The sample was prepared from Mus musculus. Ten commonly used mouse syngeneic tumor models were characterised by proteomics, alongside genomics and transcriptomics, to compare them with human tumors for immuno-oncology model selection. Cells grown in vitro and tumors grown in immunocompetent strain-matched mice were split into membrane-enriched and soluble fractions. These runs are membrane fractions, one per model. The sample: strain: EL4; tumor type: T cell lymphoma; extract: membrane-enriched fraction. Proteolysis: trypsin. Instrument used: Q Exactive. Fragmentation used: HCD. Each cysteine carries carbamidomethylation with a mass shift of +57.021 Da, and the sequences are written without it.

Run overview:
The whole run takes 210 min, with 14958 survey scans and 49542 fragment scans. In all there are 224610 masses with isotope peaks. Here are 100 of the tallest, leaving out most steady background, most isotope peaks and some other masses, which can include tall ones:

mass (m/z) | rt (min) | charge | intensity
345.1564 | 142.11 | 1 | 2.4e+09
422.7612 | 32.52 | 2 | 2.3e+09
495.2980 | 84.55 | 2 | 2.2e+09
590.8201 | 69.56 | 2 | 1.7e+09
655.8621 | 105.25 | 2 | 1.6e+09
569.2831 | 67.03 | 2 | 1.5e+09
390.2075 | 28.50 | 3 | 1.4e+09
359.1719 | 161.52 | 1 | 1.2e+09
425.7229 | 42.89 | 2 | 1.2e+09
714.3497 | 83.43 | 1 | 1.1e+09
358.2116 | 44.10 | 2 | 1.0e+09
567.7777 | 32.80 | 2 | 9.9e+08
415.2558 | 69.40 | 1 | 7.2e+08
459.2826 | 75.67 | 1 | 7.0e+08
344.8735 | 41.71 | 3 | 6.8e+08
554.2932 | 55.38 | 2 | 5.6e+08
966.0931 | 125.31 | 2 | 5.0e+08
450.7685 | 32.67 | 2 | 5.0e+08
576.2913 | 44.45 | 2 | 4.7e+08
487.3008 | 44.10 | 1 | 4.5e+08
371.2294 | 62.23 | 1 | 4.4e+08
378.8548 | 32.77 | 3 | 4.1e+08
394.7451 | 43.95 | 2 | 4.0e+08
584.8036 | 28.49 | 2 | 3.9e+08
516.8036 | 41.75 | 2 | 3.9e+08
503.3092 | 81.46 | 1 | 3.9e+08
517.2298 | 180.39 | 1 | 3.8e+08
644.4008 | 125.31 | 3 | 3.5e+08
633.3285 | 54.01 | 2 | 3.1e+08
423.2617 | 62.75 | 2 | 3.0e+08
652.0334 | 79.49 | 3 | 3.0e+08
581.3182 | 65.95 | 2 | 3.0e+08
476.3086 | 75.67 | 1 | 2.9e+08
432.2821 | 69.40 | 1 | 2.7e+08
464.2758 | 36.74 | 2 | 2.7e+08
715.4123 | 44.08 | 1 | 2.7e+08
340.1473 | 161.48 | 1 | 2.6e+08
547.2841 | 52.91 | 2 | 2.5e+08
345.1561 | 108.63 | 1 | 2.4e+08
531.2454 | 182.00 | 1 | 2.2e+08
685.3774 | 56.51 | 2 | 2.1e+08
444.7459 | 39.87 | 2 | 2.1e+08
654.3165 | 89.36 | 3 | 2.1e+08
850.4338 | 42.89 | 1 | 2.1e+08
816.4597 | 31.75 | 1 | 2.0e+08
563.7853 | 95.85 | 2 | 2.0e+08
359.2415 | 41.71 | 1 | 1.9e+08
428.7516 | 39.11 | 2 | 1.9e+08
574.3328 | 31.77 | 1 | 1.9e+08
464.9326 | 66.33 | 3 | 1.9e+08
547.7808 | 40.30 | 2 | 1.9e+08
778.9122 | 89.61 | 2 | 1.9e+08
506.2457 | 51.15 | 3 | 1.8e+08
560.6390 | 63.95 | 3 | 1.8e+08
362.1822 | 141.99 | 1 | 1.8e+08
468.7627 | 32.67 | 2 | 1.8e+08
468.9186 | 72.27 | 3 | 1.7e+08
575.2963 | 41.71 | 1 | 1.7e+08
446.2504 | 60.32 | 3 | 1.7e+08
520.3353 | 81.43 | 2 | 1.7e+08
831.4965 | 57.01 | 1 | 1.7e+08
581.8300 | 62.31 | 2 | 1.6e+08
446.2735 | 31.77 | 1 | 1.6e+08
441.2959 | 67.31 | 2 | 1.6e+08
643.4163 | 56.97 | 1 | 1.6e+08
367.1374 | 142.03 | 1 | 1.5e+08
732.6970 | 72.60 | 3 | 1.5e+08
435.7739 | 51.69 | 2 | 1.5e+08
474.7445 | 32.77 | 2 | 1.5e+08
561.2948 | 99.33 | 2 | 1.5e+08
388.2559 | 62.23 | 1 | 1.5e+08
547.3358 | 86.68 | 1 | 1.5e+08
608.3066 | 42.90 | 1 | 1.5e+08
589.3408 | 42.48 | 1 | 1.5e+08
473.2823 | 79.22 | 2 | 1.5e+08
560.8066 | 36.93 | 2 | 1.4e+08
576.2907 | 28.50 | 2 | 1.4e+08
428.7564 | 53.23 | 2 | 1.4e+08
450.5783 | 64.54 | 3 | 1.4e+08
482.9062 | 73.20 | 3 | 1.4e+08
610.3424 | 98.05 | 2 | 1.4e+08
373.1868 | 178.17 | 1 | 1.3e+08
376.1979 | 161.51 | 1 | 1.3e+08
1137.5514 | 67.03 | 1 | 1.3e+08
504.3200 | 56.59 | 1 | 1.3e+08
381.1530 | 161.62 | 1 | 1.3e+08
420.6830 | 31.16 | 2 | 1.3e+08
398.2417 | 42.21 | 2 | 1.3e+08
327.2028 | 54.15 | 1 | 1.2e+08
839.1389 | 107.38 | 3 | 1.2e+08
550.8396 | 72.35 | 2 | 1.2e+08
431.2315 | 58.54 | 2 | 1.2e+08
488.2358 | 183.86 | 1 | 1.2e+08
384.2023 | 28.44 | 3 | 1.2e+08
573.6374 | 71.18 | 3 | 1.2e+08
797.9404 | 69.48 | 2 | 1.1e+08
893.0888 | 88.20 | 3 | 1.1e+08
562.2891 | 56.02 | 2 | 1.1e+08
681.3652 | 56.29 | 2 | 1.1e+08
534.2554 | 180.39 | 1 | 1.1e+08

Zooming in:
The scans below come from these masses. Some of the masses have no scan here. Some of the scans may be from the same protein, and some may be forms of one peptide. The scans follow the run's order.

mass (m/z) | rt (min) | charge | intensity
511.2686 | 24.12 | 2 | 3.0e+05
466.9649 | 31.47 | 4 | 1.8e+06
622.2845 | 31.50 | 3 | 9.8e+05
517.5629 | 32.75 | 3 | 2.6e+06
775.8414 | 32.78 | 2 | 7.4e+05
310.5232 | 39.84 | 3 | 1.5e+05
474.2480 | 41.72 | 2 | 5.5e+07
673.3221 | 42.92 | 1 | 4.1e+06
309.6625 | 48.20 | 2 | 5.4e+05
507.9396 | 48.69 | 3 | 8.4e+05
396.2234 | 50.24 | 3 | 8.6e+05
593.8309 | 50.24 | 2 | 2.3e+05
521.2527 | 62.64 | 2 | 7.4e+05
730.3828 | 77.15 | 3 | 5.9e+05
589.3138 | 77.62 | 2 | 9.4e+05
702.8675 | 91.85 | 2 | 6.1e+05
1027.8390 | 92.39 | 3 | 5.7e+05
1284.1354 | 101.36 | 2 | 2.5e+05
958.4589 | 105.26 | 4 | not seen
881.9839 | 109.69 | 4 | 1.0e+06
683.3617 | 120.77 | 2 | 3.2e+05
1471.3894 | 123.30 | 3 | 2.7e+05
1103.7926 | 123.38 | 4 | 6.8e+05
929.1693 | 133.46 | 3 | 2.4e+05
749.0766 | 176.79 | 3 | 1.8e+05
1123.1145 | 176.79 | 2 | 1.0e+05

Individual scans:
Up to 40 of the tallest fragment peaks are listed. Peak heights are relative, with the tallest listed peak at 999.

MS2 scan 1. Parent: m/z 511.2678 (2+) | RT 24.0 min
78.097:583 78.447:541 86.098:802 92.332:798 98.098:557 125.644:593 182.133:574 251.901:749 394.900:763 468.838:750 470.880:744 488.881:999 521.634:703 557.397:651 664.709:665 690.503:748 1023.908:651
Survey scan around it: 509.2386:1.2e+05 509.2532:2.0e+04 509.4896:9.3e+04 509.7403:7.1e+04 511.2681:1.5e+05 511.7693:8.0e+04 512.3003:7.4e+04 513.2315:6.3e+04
Ranked matches:
- M[Oxidation]SDDIAILK (about even, 60%)
Peak annotations:
78.097 583 none
78.447 541 none
86.098 802 imm(L/I)
92.332 798 none
98.098 557 none
125.644 593 none
182.133 574 none
251.901 749 none
394.900 763 none
468.838 750 none
470.880 744 none
488.881 999 none
521.634 703 none
557.397 651 y5
664.709 665 none
690.503 748 none
1023.908 651 none

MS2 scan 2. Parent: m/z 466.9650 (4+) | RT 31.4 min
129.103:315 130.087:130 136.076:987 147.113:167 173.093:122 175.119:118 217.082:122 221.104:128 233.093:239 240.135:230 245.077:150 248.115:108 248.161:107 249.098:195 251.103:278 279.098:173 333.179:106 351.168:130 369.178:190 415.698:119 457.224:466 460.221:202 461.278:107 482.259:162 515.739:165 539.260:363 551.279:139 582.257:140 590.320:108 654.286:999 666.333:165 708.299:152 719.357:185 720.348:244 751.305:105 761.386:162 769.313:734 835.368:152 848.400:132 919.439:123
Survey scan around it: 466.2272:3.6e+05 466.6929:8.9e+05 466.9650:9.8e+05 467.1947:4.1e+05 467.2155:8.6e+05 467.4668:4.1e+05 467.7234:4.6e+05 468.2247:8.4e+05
Ranked matches:
- EKEISDDEAEEEKGEK (almost certain, 99%)
Peak annotations:
129.103 315 y1-H2O
130.087 130 y1-NH3
136.076 987 none
147.113 167 y1
173.093 122 none
175.119 118 none
217.082 122 none
221.104 128 none
233.093 239 none
240.135 230 b2-H2O
245.077 150 none
248.115 108 none
248.161 107 none
249.098 195 none
251.103 278 none
279.098 173 none
333.179 106 y3
351.168 130 none
369.178 190 b3-H2O
415.698 119 y7-H2O(2+)
457.224 466 none
460.221 202 y8(2+)
461.278 107 y4
482.259 162 b4-H2O
515.739 165 y9-H2O(2+)
539.260 363 none
551.279 139 none
582.257 140 y10(2+)
590.320 108 y5
654.286 999 none
666.333 165 none
708.299 152 none
719.357 185 y6
720.348 244 none
751.305 105 none
761.386 162 none
769.313 734 none
835.368 152 none
848.400 132 y7
919.439 123 y8

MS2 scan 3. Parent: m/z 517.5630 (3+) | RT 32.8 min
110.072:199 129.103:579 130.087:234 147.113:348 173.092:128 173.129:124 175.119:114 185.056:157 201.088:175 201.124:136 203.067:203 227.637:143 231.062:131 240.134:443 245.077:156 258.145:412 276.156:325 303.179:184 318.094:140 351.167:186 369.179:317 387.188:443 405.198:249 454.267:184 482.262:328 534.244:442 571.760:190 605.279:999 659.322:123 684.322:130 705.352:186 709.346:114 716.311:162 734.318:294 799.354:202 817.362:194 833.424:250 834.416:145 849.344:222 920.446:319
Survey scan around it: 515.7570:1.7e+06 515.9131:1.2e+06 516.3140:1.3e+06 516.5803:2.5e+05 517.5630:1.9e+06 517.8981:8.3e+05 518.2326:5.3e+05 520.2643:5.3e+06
Relative to scan 2, this peptide measures about 314.16 Da lighter. Shared peaks include that scan's y1. Moved by the same mass: that scan's y5 to 276.156 (y2 here), y6 to 405.198 (y3 here), y7 to 534.244 (y4 here), y8 to 605.279 (y5 here).
Ranked matches:
- EKEISDDEAEEEK (almost certain, 99%)
Peak annotations:
110.072 199 none
129.103 579 y1-H2O
130.087 234 y1-NH3
147.113 348 y1
173.092 128 EA-CO internal
173.129 124 IS-CO internal
175.119 114 none
185.056 157 SD-H2O internal
201.088 175 EA internal
201.124 136 IS internal
203.067 203 SD internal
227.637 143 none
231.062 131 DD internal
240.134 443 b2-H2O
245.077 156 DE internal
258.145 412 b2
276.156 325 y2
303.179 184 none
318.094 140 SDD internal
351.167 186 none
369.179 317 b3-H2O
387.188 443 b3
405.198 249 y3
454.267 184 none
482.262 328 b4-H2O
534.244 442 y4
571.760 190 none
605.279 999 y5
659.322 123 none
684.322 130 b6-H2O
705.352 186 none
709.346 114 none
716.311 162 y6-H2O
734.318 294 y6
799.354 202 b7-H2O
817.362 194 b7
833.424 250 none
834.416 145 none
849.344 222 y7
920.446 319 none

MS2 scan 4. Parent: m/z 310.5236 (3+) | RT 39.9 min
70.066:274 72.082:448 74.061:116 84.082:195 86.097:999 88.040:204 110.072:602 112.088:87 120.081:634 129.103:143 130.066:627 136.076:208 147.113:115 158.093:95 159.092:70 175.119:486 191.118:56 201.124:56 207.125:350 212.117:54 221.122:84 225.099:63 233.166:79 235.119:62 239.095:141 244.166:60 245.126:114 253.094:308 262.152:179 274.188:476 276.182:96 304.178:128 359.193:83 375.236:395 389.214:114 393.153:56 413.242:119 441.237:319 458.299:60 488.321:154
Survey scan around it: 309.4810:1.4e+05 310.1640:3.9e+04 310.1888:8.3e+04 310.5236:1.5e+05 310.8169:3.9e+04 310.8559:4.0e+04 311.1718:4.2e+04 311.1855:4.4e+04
Ranked matches: no peptide assigned

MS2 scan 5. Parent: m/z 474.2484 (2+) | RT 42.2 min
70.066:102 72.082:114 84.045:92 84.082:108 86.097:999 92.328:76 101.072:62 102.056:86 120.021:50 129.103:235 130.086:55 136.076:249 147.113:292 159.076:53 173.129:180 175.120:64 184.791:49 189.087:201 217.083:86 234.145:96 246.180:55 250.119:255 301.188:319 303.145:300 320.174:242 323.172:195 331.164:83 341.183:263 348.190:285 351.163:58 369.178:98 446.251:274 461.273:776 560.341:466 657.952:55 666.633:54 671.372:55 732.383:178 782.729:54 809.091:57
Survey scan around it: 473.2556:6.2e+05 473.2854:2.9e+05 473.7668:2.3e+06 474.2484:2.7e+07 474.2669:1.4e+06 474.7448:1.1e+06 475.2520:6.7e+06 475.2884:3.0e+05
Ranked matches:
- TNGDVQSVK (highly likely, 90%)
Peak annotations:
70.066 102 none
72.082 114 imm(V)
84.045 92 imm(Q-NH3)
84.082 108 imm(K-NH3)
86.097 999 none
92.328 76 none
101.072 62 imm(Q)
102.056 86 none
120.021 50 none
129.103 235 y1-H2O
130.086 55 y1-NH3
136.076 249 none
147.113 292 y1
159.076 53 none
173.129 180 none
175.120 64 none
184.791 49 none
189.087 201 none
217.083 86 none
234.145 96 none
246.180 55 y2
250.119 255 none
301.188 319 none
303.145 300 none
320.174 242 none
323.172 195 none
331.164 83 none
341.183 263 none
348.190 285 none
351.163 58 none
369.178 98 none
446.251 274 none
461.273 776 y4
560.341 466 y5
657.952 55 none
666.633 54 none
671.372 55 none
732.383 178 y7
782.729 54 none
809.091 57 none

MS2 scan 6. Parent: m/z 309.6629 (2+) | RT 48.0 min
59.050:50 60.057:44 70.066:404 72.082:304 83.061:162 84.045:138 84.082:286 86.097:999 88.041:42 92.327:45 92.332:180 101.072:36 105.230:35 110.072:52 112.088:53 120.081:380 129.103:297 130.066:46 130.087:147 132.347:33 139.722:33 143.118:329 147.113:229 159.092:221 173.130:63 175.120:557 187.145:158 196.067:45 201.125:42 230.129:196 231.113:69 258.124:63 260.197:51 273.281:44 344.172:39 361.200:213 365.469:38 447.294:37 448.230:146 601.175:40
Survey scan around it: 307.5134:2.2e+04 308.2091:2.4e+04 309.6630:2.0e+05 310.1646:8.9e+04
Ranked matches: none found

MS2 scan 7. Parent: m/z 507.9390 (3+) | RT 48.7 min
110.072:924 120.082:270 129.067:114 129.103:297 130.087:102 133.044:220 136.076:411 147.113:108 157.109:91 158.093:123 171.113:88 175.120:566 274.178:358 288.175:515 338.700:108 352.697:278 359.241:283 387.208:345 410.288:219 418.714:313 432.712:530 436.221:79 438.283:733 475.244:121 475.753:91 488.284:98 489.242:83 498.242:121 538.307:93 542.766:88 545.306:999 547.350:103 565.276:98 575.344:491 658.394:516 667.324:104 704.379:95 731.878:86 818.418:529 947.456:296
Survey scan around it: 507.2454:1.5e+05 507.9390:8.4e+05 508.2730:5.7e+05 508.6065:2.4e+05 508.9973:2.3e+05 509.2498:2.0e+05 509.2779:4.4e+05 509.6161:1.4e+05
Ranked matches:
- RPLAHECLGEALR (almost certain, 99%)
Peak annotations:
110.072 924 imm(H)
120.082 270 none
129.067 114 none
129.103 297 none
130.087 102 none
133.044 220 imm(C(cam))
136.076 411 none
147.113 108 none
157.109 91 y1-H2O
158.093 123 y1-NH3
171.113 88 LG internal
175.120 566 y1
274.178 358 none
288.175 515 b5(2+)
338.700 108 none
352.697 278 b6(2+)
359.241 283 y3
387.208 345 none
410.288 219 a4
418.714 313 none
432.712 530 b7(2+)
436.221 79 none
438.283 733 b4
475.244 121 none
475.753 91 none
488.284 98 y4
489.242 83 none
498.242 121 none
538.307 93 none
542.766 88 y9(2+)
545.306 999 y5
547.350 103 a5
565.276 98 none
575.344 491 b5
658.394 516 y6
667.324 104 none
704.379 95 b6
731.878 86 none
818.418 529 y7
947.456 296 y8

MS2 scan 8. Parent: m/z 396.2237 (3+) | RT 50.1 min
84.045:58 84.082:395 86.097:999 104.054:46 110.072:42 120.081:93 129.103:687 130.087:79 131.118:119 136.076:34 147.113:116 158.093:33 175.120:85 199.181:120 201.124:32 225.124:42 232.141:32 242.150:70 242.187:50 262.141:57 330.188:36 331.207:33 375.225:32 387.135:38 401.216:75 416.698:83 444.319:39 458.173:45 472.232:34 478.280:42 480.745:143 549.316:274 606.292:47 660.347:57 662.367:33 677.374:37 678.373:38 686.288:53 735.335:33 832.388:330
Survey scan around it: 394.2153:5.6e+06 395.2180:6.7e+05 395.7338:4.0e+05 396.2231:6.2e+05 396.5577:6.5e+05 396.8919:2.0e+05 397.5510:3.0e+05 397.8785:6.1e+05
Ranked matches:
- LLKPECALDK (almost certain, 99%)
Peak annotations:
84.045 58 imm(E-H2O)
84.082 395 imm(K-NH3)
86.097 999 imm(L/I)
104.054 46 none
110.072 42 none
120.081 93 none
129.103 687 y1-H2O
130.087 79 y1-NH3
131.118 119 none
136.076 34 none
147.113 116 y1
158.093 33 none
175.120 85 none
199.181 120 a2
201.124 32 none
225.124 42 none
232.141 32 none
242.150 70 none
242.187 50 LK internal
262.141 57 y2
330.188 36 none
331.207 33 none
375.225 32 y3
387.135 38 PEC internal
401.216 75 none
416.698 83 y7(2+)
444.319 39 none
458.173 45 PECA internal
472.232 34 y8-NH3(2+)
478.280 42 none
480.745 143 y8(2+)
549.316 274 none
606.292 47 y5
660.347 57 none
662.367 33 none
677.374 37 none
678.373 38 none
686.288 53 none
735.335 33 y6
832.388 330 y7

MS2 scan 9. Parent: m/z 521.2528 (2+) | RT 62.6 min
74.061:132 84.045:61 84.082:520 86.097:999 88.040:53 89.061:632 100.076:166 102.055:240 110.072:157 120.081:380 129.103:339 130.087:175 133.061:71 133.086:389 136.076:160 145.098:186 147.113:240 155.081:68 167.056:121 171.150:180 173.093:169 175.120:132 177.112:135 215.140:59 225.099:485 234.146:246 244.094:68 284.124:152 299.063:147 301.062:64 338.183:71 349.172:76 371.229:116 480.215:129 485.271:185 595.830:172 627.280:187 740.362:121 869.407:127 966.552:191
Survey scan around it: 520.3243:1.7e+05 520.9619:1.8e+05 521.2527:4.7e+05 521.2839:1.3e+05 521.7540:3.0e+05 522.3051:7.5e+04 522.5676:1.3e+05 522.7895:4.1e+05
Ranked matches:
- ATELFMDSK (almost certain, 99%)
Peak annotations:
74.061 132 imm(T)
84.045 61 imm(E-H2O)
84.082 520 imm(K-NH3)
86.097 999 imm(L/I)
88.040 53 imm(D)
89.061 632 none
100.076 166 none
102.055 240 imm(E)
110.072 157 none
120.081 380 imm(F)
129.103 339 y1-H2O
130.087 175 y1-NH3
133.061 71 none
133.086 389 none
136.076 160 none
145.098 186 a2
147.113 240 y1
155.081 68 b2-H2O
167.056 121 none
171.150 180 none
173.093 169 b2
175.120 132 none
177.112 135 none
215.140 59 none
225.099 485 none
234.146 246 y2
244.094 68 none
284.124 152 b3-H2O
299.063 147 none
301.062 64 none
338.183 71 none
349.172 76 y3
371.229 116 none
480.215 129 y4
485.271 185 none
595.830 172 none
627.280 187 y5
740.362 121 y6
869.407 127 y7
966.552 191 none

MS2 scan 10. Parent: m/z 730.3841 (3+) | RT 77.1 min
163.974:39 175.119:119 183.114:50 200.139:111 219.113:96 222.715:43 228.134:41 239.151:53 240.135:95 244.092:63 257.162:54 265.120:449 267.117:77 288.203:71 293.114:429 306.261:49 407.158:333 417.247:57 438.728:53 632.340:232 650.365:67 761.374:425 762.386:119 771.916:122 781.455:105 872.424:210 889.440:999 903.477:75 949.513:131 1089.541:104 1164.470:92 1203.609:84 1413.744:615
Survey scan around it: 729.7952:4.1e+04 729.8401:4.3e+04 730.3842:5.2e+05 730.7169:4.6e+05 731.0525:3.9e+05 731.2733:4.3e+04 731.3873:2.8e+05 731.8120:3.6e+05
Ranked matches:
- YENIQKPLNSIQENTELR (almost certain, 99%)
Peak annotations:
163.974 39 none
175.119 119 y1
183.114 50 none
200.139 111 NI-CO internal
219.113 96 none
222.715 43 none
228.134 41 NI internal
239.151 53 none
240.135 95 none
244.092 63 EN internal
257.162 54 QK internal
265.120 449 a2
267.117 77 none
288.203 71 y2
293.114 429 b2
306.261 49 none
407.158 333 b3
417.247 57 y3
438.728 53 none
632.340 232 y5
650.365 67 none
761.374 425 y6
762.386 119 none
771.916 122 none
781.455 105 none
872.424 210 y7-NH3
889.440 999 y7
903.477 75 none
949.513 131 none
1089.541 104 y9
1164.470 92 none
1203.609 84 y10
1413.744 615 y12

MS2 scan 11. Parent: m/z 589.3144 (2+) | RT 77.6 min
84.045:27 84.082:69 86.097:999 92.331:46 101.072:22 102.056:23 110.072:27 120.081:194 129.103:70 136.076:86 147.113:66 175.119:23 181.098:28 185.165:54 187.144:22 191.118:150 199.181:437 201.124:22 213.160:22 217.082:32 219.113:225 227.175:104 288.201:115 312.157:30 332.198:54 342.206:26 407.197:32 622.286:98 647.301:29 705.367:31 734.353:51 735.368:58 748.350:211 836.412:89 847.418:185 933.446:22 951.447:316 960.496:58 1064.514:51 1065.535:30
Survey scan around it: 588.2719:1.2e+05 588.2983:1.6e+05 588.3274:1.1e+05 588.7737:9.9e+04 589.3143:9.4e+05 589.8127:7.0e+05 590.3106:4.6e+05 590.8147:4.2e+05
Ranked matches:
- LLDTLSQMEK (almost certain, 99%)
Peak annotations:
84.045 27 imm(E-H2O)
84.082 69 imm(K-NH3)
86.097 999 imm(L/I)
92.331 46 none
101.072 22 imm(Q)
102.056 23 imm(E)
110.072 27 none
120.081 194 none
129.103 70 y1-H2O
136.076 86 none
147.113 66 y1
175.119 23 none
181.098 28 none
185.165 54 none
187.144 22 none
191.118 150 none
199.181 437 a2
201.124 22 LS internal
213.160 22 none
217.082 32 DT internal
219.113 225 none
227.175 104 b2
288.201 115 none
312.157 30 none
332.198 54 none
342.206 26 b3
407.197 32 y3
622.286 98 y5
647.301 29 none
705.367 31 none
734.353 51 none
735.368 58 y6
748.350 211 none
836.412 89 y7
847.418 185 none
933.446 22 y8-H2O
951.447 316 y8
960.496 58 none
1064.514 51 y9
1065.535 30 none

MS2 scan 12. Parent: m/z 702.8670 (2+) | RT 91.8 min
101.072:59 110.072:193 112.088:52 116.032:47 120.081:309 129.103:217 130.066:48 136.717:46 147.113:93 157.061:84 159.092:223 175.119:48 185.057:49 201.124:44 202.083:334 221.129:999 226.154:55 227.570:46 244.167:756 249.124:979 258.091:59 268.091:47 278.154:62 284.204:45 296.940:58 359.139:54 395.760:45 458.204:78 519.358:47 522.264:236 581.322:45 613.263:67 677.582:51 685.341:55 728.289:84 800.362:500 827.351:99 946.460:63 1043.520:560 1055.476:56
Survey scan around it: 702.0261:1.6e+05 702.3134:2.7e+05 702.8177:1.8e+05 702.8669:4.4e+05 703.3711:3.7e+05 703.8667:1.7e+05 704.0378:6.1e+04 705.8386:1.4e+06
Ranked matches:
- TFLPCTVNLDPK (highly likely, 90%)
Peak annotations:
101.072 59 none
110.072 193 none
112.088 52 none
116.032 47 none
120.081 309 imm(F)
129.103 217 y1-H2O
130.066 48 none
136.717 46 none
147.113 93 y1
157.061 84 none
159.092 223 none
175.119 48 none
185.057 49 none
201.124 44 TV internal
202.083 334 none
221.129 999 a2
226.154 55 y2-H2O
227.570 46 none
244.167 756 y2
249.124 979 b2
258.091 59 PC internal
268.091 47 none
278.154 62 none
284.204 45 none
296.940 58 none
359.139 54 PCT internal
395.760 45 none
458.204 78 PCTV internal
519.358 47 none
522.264 236 y9(2+)
581.322 45 none
613.263 67 none
677.582 51 none
685.341 55 none
728.289 84 none
800.362 500 none
827.351 99 none
946.460 63 y8
1043.520 560 y9
1055.476 56 none

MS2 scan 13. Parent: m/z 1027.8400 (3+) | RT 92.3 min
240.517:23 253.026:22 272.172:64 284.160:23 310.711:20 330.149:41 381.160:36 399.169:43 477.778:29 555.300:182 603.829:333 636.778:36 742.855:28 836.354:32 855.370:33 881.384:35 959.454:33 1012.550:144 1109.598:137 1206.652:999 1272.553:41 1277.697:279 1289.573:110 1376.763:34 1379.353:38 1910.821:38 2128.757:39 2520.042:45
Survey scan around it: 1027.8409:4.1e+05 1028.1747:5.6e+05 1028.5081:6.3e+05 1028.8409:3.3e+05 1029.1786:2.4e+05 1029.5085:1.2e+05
Ranked matches:
- QEEKEEVTMNAPMTSVAPPPSVLSQEPR (highly likely, 90%)
Peak annotations:
240.517 23 none
253.026 22 none
272.172 64 y2
284.160 23 PSV internal
310.711 20 none
330.149 41 PMT internal
381.160 36 none
399.169 43 none
477.778 29 none
555.300 182 y10(2+)
603.829 333 y11(2+)
636.778 36 b11-NH3(2+)
742.855 28 none
836.354 32 none
855.370 33 b7-NH3
881.384 35 none
959.454 33 none
1012.550 144 y9
1109.598 137 y10
1206.652 999 y11
1272.553 41 b11-NH3
1277.697 279 y12
1289.573 110 b11
1376.763 34 y13
1379.353 38 none
1910.821 38 none
2128.757 39 none
2520.042 45 none

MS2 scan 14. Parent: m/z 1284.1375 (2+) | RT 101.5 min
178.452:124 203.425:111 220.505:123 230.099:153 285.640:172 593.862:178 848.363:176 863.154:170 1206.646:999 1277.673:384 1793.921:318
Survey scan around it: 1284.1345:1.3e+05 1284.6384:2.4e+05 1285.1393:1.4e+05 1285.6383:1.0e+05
Ranked matches:
- EEVTMNAPMTSVAPPPSVLSQEPR (about even, 60%)
Peak annotations:
178.452 124 none
203.425 111 none
220.505 123 none
230.099 153 none
285.640 172 none
593.862 178 none
848.363 176 none
863.154 170 none
1206.646 999 y11
1277.673 384 y12
1793.921 318 none

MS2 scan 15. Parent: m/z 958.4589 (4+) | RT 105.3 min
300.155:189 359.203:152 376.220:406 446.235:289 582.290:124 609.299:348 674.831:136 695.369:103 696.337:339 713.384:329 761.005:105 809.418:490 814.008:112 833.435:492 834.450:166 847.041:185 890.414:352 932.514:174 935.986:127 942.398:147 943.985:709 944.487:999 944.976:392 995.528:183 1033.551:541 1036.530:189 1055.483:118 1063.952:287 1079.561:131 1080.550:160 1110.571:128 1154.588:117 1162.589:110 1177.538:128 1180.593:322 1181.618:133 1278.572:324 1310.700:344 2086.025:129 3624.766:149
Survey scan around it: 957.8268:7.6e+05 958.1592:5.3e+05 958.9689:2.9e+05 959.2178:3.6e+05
Ranked matches:
- HFNQEGTQLVEESVGHCSSLNSNLETVSQEITQK isolated at M+1 (more likely than not, 80%)
- HFNQEGTQLVEESVGHCSSLNSN[Deamidated]LETVSQEITQK (less likely, 5%)
Either deamidation, or the instrument picked a heavier isotope.
Peak annotations (first sequence):
300.155 189 none
359.203 152 none
376.220 406 y3
446.235 289 none
582.290 124 none
609.299 348 none
674.831 136 none
695.369 103 y12(2+)
696.337 339 none
713.384 329 none
761.005 105 none
809.418 490 none
814.008 112 none
833.435 492 y7
834.450 166 none
847.041 185 none
890.414 352 none
932.514 174 y8
935.986 127 none
942.398 147 b8
943.985 709 none
944.487 999 none
944.976 392 none
995.528 183 none
1033.551 541 y9
1036.530 189 none
1055.483 118 b9
1063.952 287 b19(2+)
1079.561 131 none
1080.550 160 none
1110.571 128 none
1154.588 117 none
1162.589 110 y10
1177.538 128 b21(2+)
1180.593 322 none
1181.618 133 none
1278.572 324 none
1310.700 344 none
2086.025 129 none
3624.766 149 none

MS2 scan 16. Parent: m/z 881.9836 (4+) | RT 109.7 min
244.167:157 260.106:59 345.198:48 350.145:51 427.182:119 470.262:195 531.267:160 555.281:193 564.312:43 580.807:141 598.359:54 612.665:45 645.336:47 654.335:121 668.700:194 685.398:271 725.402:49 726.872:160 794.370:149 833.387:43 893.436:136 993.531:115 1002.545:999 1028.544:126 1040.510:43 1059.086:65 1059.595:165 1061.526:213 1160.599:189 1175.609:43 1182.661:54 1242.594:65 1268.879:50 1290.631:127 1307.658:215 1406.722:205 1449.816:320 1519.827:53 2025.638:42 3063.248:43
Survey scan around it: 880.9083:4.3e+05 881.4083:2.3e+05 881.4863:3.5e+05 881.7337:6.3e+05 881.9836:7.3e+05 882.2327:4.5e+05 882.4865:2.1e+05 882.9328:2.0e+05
Ranked matches: unassigned

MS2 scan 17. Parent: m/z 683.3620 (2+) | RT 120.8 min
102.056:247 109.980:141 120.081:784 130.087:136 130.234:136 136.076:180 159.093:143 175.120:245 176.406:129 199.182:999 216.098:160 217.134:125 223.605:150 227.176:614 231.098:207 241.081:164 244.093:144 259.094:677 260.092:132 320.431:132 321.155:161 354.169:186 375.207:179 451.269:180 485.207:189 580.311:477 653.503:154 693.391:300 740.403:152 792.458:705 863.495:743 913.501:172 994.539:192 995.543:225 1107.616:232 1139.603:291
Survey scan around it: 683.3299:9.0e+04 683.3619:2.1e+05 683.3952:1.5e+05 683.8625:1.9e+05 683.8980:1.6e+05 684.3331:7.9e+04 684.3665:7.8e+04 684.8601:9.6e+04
Ranked matches:
- EELMAVLELYR (almost certain, 99%)
Peak annotations:
102.056 247 a1
109.980 141 none
120.081 784 none
130.087 136 none
130.234 136 none
136.076 180 imm(Y)
159.093 143 none
175.120 245 y1
176.406 129 none
199.182 999 none
216.098 160 none
217.134 125 none
223.605 150 none
227.176 614 none
231.098 207 a2
241.081 164 b2-H2O
244.093 144 none
259.094 677 b2
260.092 132 none
320.431 132 none
321.155 161 y2-NH3
354.169 186 b3-H2O
375.207 179 none
451.269 180 y3
485.207 189 b4-H2O
580.311 477 y4
653.503 154 none
693.391 300 y5
740.403 152 none
792.458 705 y6
863.495 743 y7
913.501 172 none
994.539 192 y8
995.543 225 y8 M+1
1107.616 232 y9
1139.603 291 none

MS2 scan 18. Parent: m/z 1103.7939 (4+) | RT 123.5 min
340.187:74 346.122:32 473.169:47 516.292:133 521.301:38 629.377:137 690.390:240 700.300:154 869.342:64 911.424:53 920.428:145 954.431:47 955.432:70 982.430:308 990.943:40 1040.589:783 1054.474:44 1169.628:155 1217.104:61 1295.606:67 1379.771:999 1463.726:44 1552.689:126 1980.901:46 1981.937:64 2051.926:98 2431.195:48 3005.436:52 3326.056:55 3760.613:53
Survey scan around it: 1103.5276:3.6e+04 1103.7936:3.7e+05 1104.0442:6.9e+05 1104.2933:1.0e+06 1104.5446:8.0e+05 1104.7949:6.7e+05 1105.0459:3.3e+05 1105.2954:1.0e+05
Ranked matches:
- SYVFYLHQQEQETQGAAAPANPEMDNLPLEPNSILGQVGR (highly likely, 90%)
Peak annotations:
340.187 74 PLE internal
346.122 32 none
473.169 47 PEMD internal
516.292 133 y5
521.301 38 none
629.377 137 y6
690.390 240 y13(2+)
700.300 154 PEMDNL internal
869.342 64 none
911.424 53 b15-NH3(2+)
920.428 145 none
954.431 47 none
955.432 70 b16(2+)
982.430 308 b17-NH3(2+)
990.943 40 b17(2+)
1040.589 783 y10
1054.474 44 none
1169.628 155 y11
1217.104 61 none
1295.606 67 b10
1379.771 999 y13
1463.726 44 none
1552.689 126 b12
1980.901 46 b17
1981.937 64 none
2051.926 98 b18
2431.195 48 none
3005.436 52 none
3326.056 55 none
3760.613 53 none

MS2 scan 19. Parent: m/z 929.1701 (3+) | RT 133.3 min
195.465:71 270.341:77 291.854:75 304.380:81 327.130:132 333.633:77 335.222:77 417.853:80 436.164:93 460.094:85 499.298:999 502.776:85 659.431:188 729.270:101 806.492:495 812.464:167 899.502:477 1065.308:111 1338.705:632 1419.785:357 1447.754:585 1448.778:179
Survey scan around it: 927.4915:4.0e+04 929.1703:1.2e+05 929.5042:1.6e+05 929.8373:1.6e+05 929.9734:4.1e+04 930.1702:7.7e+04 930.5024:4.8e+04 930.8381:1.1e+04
Ranked matches:
- RLYILFPLDCGVPDNLSVVDPNIR (highly likely, 90%)
Peak annotations:
195.465 71 none
270.341 77 none
291.854 75 none
304.380 81 none
327.130 132 PDN internal
333.633 77 none
335.222 77 none
417.853 80 none
436.164 93 none
460.094 85 none
499.298 999 y4
502.776 85 none
659.431 188 b5
729.270 101 none
806.492 495 b6
812.464 167 y7
899.502 477 y8
1065.308 111 none
1338.705 632 y12
1419.785 357 y13-H2O
1447.754 585 b12
1448.778 179 none

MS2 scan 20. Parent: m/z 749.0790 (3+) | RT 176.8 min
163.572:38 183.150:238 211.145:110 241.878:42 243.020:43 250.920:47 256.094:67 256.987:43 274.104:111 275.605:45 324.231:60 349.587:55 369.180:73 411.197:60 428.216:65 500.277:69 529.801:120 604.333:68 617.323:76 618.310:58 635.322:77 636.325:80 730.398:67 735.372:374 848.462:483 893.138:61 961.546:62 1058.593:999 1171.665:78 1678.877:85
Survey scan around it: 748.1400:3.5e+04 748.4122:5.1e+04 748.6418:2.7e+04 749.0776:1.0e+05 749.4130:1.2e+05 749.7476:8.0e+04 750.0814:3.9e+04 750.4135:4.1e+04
Ranked matches:
- GDTLLQALDFLPLLMQTVEK (highly likely, 90%)
Peak annotations:
163.572 38 none
183.150 238 LP-CO internal
211.145 110 LP internal
241.878 42 none
243.020 43 none
250.920 47 none
256.094 67 b3-H2O
256.987 43 none
274.104 111 b3
275.605 45 none
324.231 60 LPL internal
349.587 55 none
369.180 73 b4-H2O
411.197 60 none
428.216 65 QALD internal
500.277 69 b5
529.801 120 y9(2+)
604.333 68 y5
617.323 76 none
618.310 58 none
635.322 77 none
636.325 80 none
730.398 67 none
735.372 374 y6
848.462 483 y7
893.138 61 none
961.546 62 y8
1058.593 999 y9
1171.665 78 y10
1678.877 85 none

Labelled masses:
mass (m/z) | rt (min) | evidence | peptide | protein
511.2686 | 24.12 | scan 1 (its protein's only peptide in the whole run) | M[Oxidation]SDDIAILK (uncertain) | Prss46, if the peptide is right (rests on one peptide)
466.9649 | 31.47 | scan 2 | EKEISDDEAEEEKGEK | Hsp90ab1
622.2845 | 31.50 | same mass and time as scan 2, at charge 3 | EKEISDDEAEEEKGEK | Hsp90ab1
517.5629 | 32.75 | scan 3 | EKEISDDEAEEEK | Hsp90ab1
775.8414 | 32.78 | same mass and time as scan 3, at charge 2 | EKEISDDEAEEEK | Hsp90ab1
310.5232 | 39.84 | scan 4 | unlabelled | -
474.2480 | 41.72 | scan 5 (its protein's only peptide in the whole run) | TNGDVQSVK | Dennd4c (rests on one peptide)
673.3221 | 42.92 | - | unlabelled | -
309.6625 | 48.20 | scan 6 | unlabelled | -
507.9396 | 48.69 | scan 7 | RPLAHECLGEALR | Arhgap45
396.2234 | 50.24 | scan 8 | LLKPECALDK | Gcn1
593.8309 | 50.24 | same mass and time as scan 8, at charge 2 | LLKPECALDK | Gcn1
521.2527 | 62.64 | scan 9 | ATELFMDSK | Kif11
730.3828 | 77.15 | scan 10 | YENIQKPLNSIQENTELR | Kif11
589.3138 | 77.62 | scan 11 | LLDTLSQMEK | Tpcn1
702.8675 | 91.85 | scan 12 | TFLPCTVNLDPK | Kidins220
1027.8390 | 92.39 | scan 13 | QEEKEEVTMNAPMTSVAPPPSVLSQEPR | Sting1
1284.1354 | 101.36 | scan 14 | EEVTMNAPMTSVAPPPSVLSQEPR (uncertain) | Sting1, if the peptide is right
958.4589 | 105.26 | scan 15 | HFNQEGTQLVEESVGHCSSLNSNLETVSQEITQK isolated at M+1 (uncertain) | Kif11
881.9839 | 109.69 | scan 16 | unlabelled | -
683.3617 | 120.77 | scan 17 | EELMAVLELYR | Tpcn1
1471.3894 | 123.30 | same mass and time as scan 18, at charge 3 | SYVFYLHQQEQETQGAAAPANPEMDNLPLEPNSILGQVGR | Bak1
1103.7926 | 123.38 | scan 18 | SYVFYLHQQEQETQGAAAPANPEMDNLPLEPNSILGQVGR | Bak1
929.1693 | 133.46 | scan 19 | RLYILFPLDCGVPDNLSVVDPNIR | Sting1
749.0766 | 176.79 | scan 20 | GDTLLQALDFLPLLMQTVEK | Gcn1
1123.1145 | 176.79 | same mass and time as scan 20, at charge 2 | GDTLLQALDFLPLLMQTVEK | Gcn1

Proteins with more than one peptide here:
- Scans 2 and 3: 2 peptides of Heat shock protein HSP 90-beta (Hsp90ab1, P11499). These scans cover residues 222-237 of its 724 residues.
- Scans 8 and 20: 2 peptides of Stalled ribosome sensor GCN1 (Gcn1, E9PVA8). These scans cover residues 456-475 and 927-936 of its 2671 residues.
- Scans 9, 10 and 15: 3 peptides of Kinesin-like protein KIF11 (Kif11, Q6P9P6). These scans cover residues 435-443, 739-756 and 784-817 of its 1052 residues.
- Scans 11 and 17: 2 peptides of Two pore calcium channel protein 1 (Tpcn1, Q9EQJ0). These scans cover residues 719-729 and 741-750 of its 817 residues.
- Scans 13 and 19: 2 peptides of Stimulator of interferon genes protein (Sting1, Q3TBT3). These scans cover residues 196-219 and 334-361 of its 378 residues. Scan 14 may belong here too.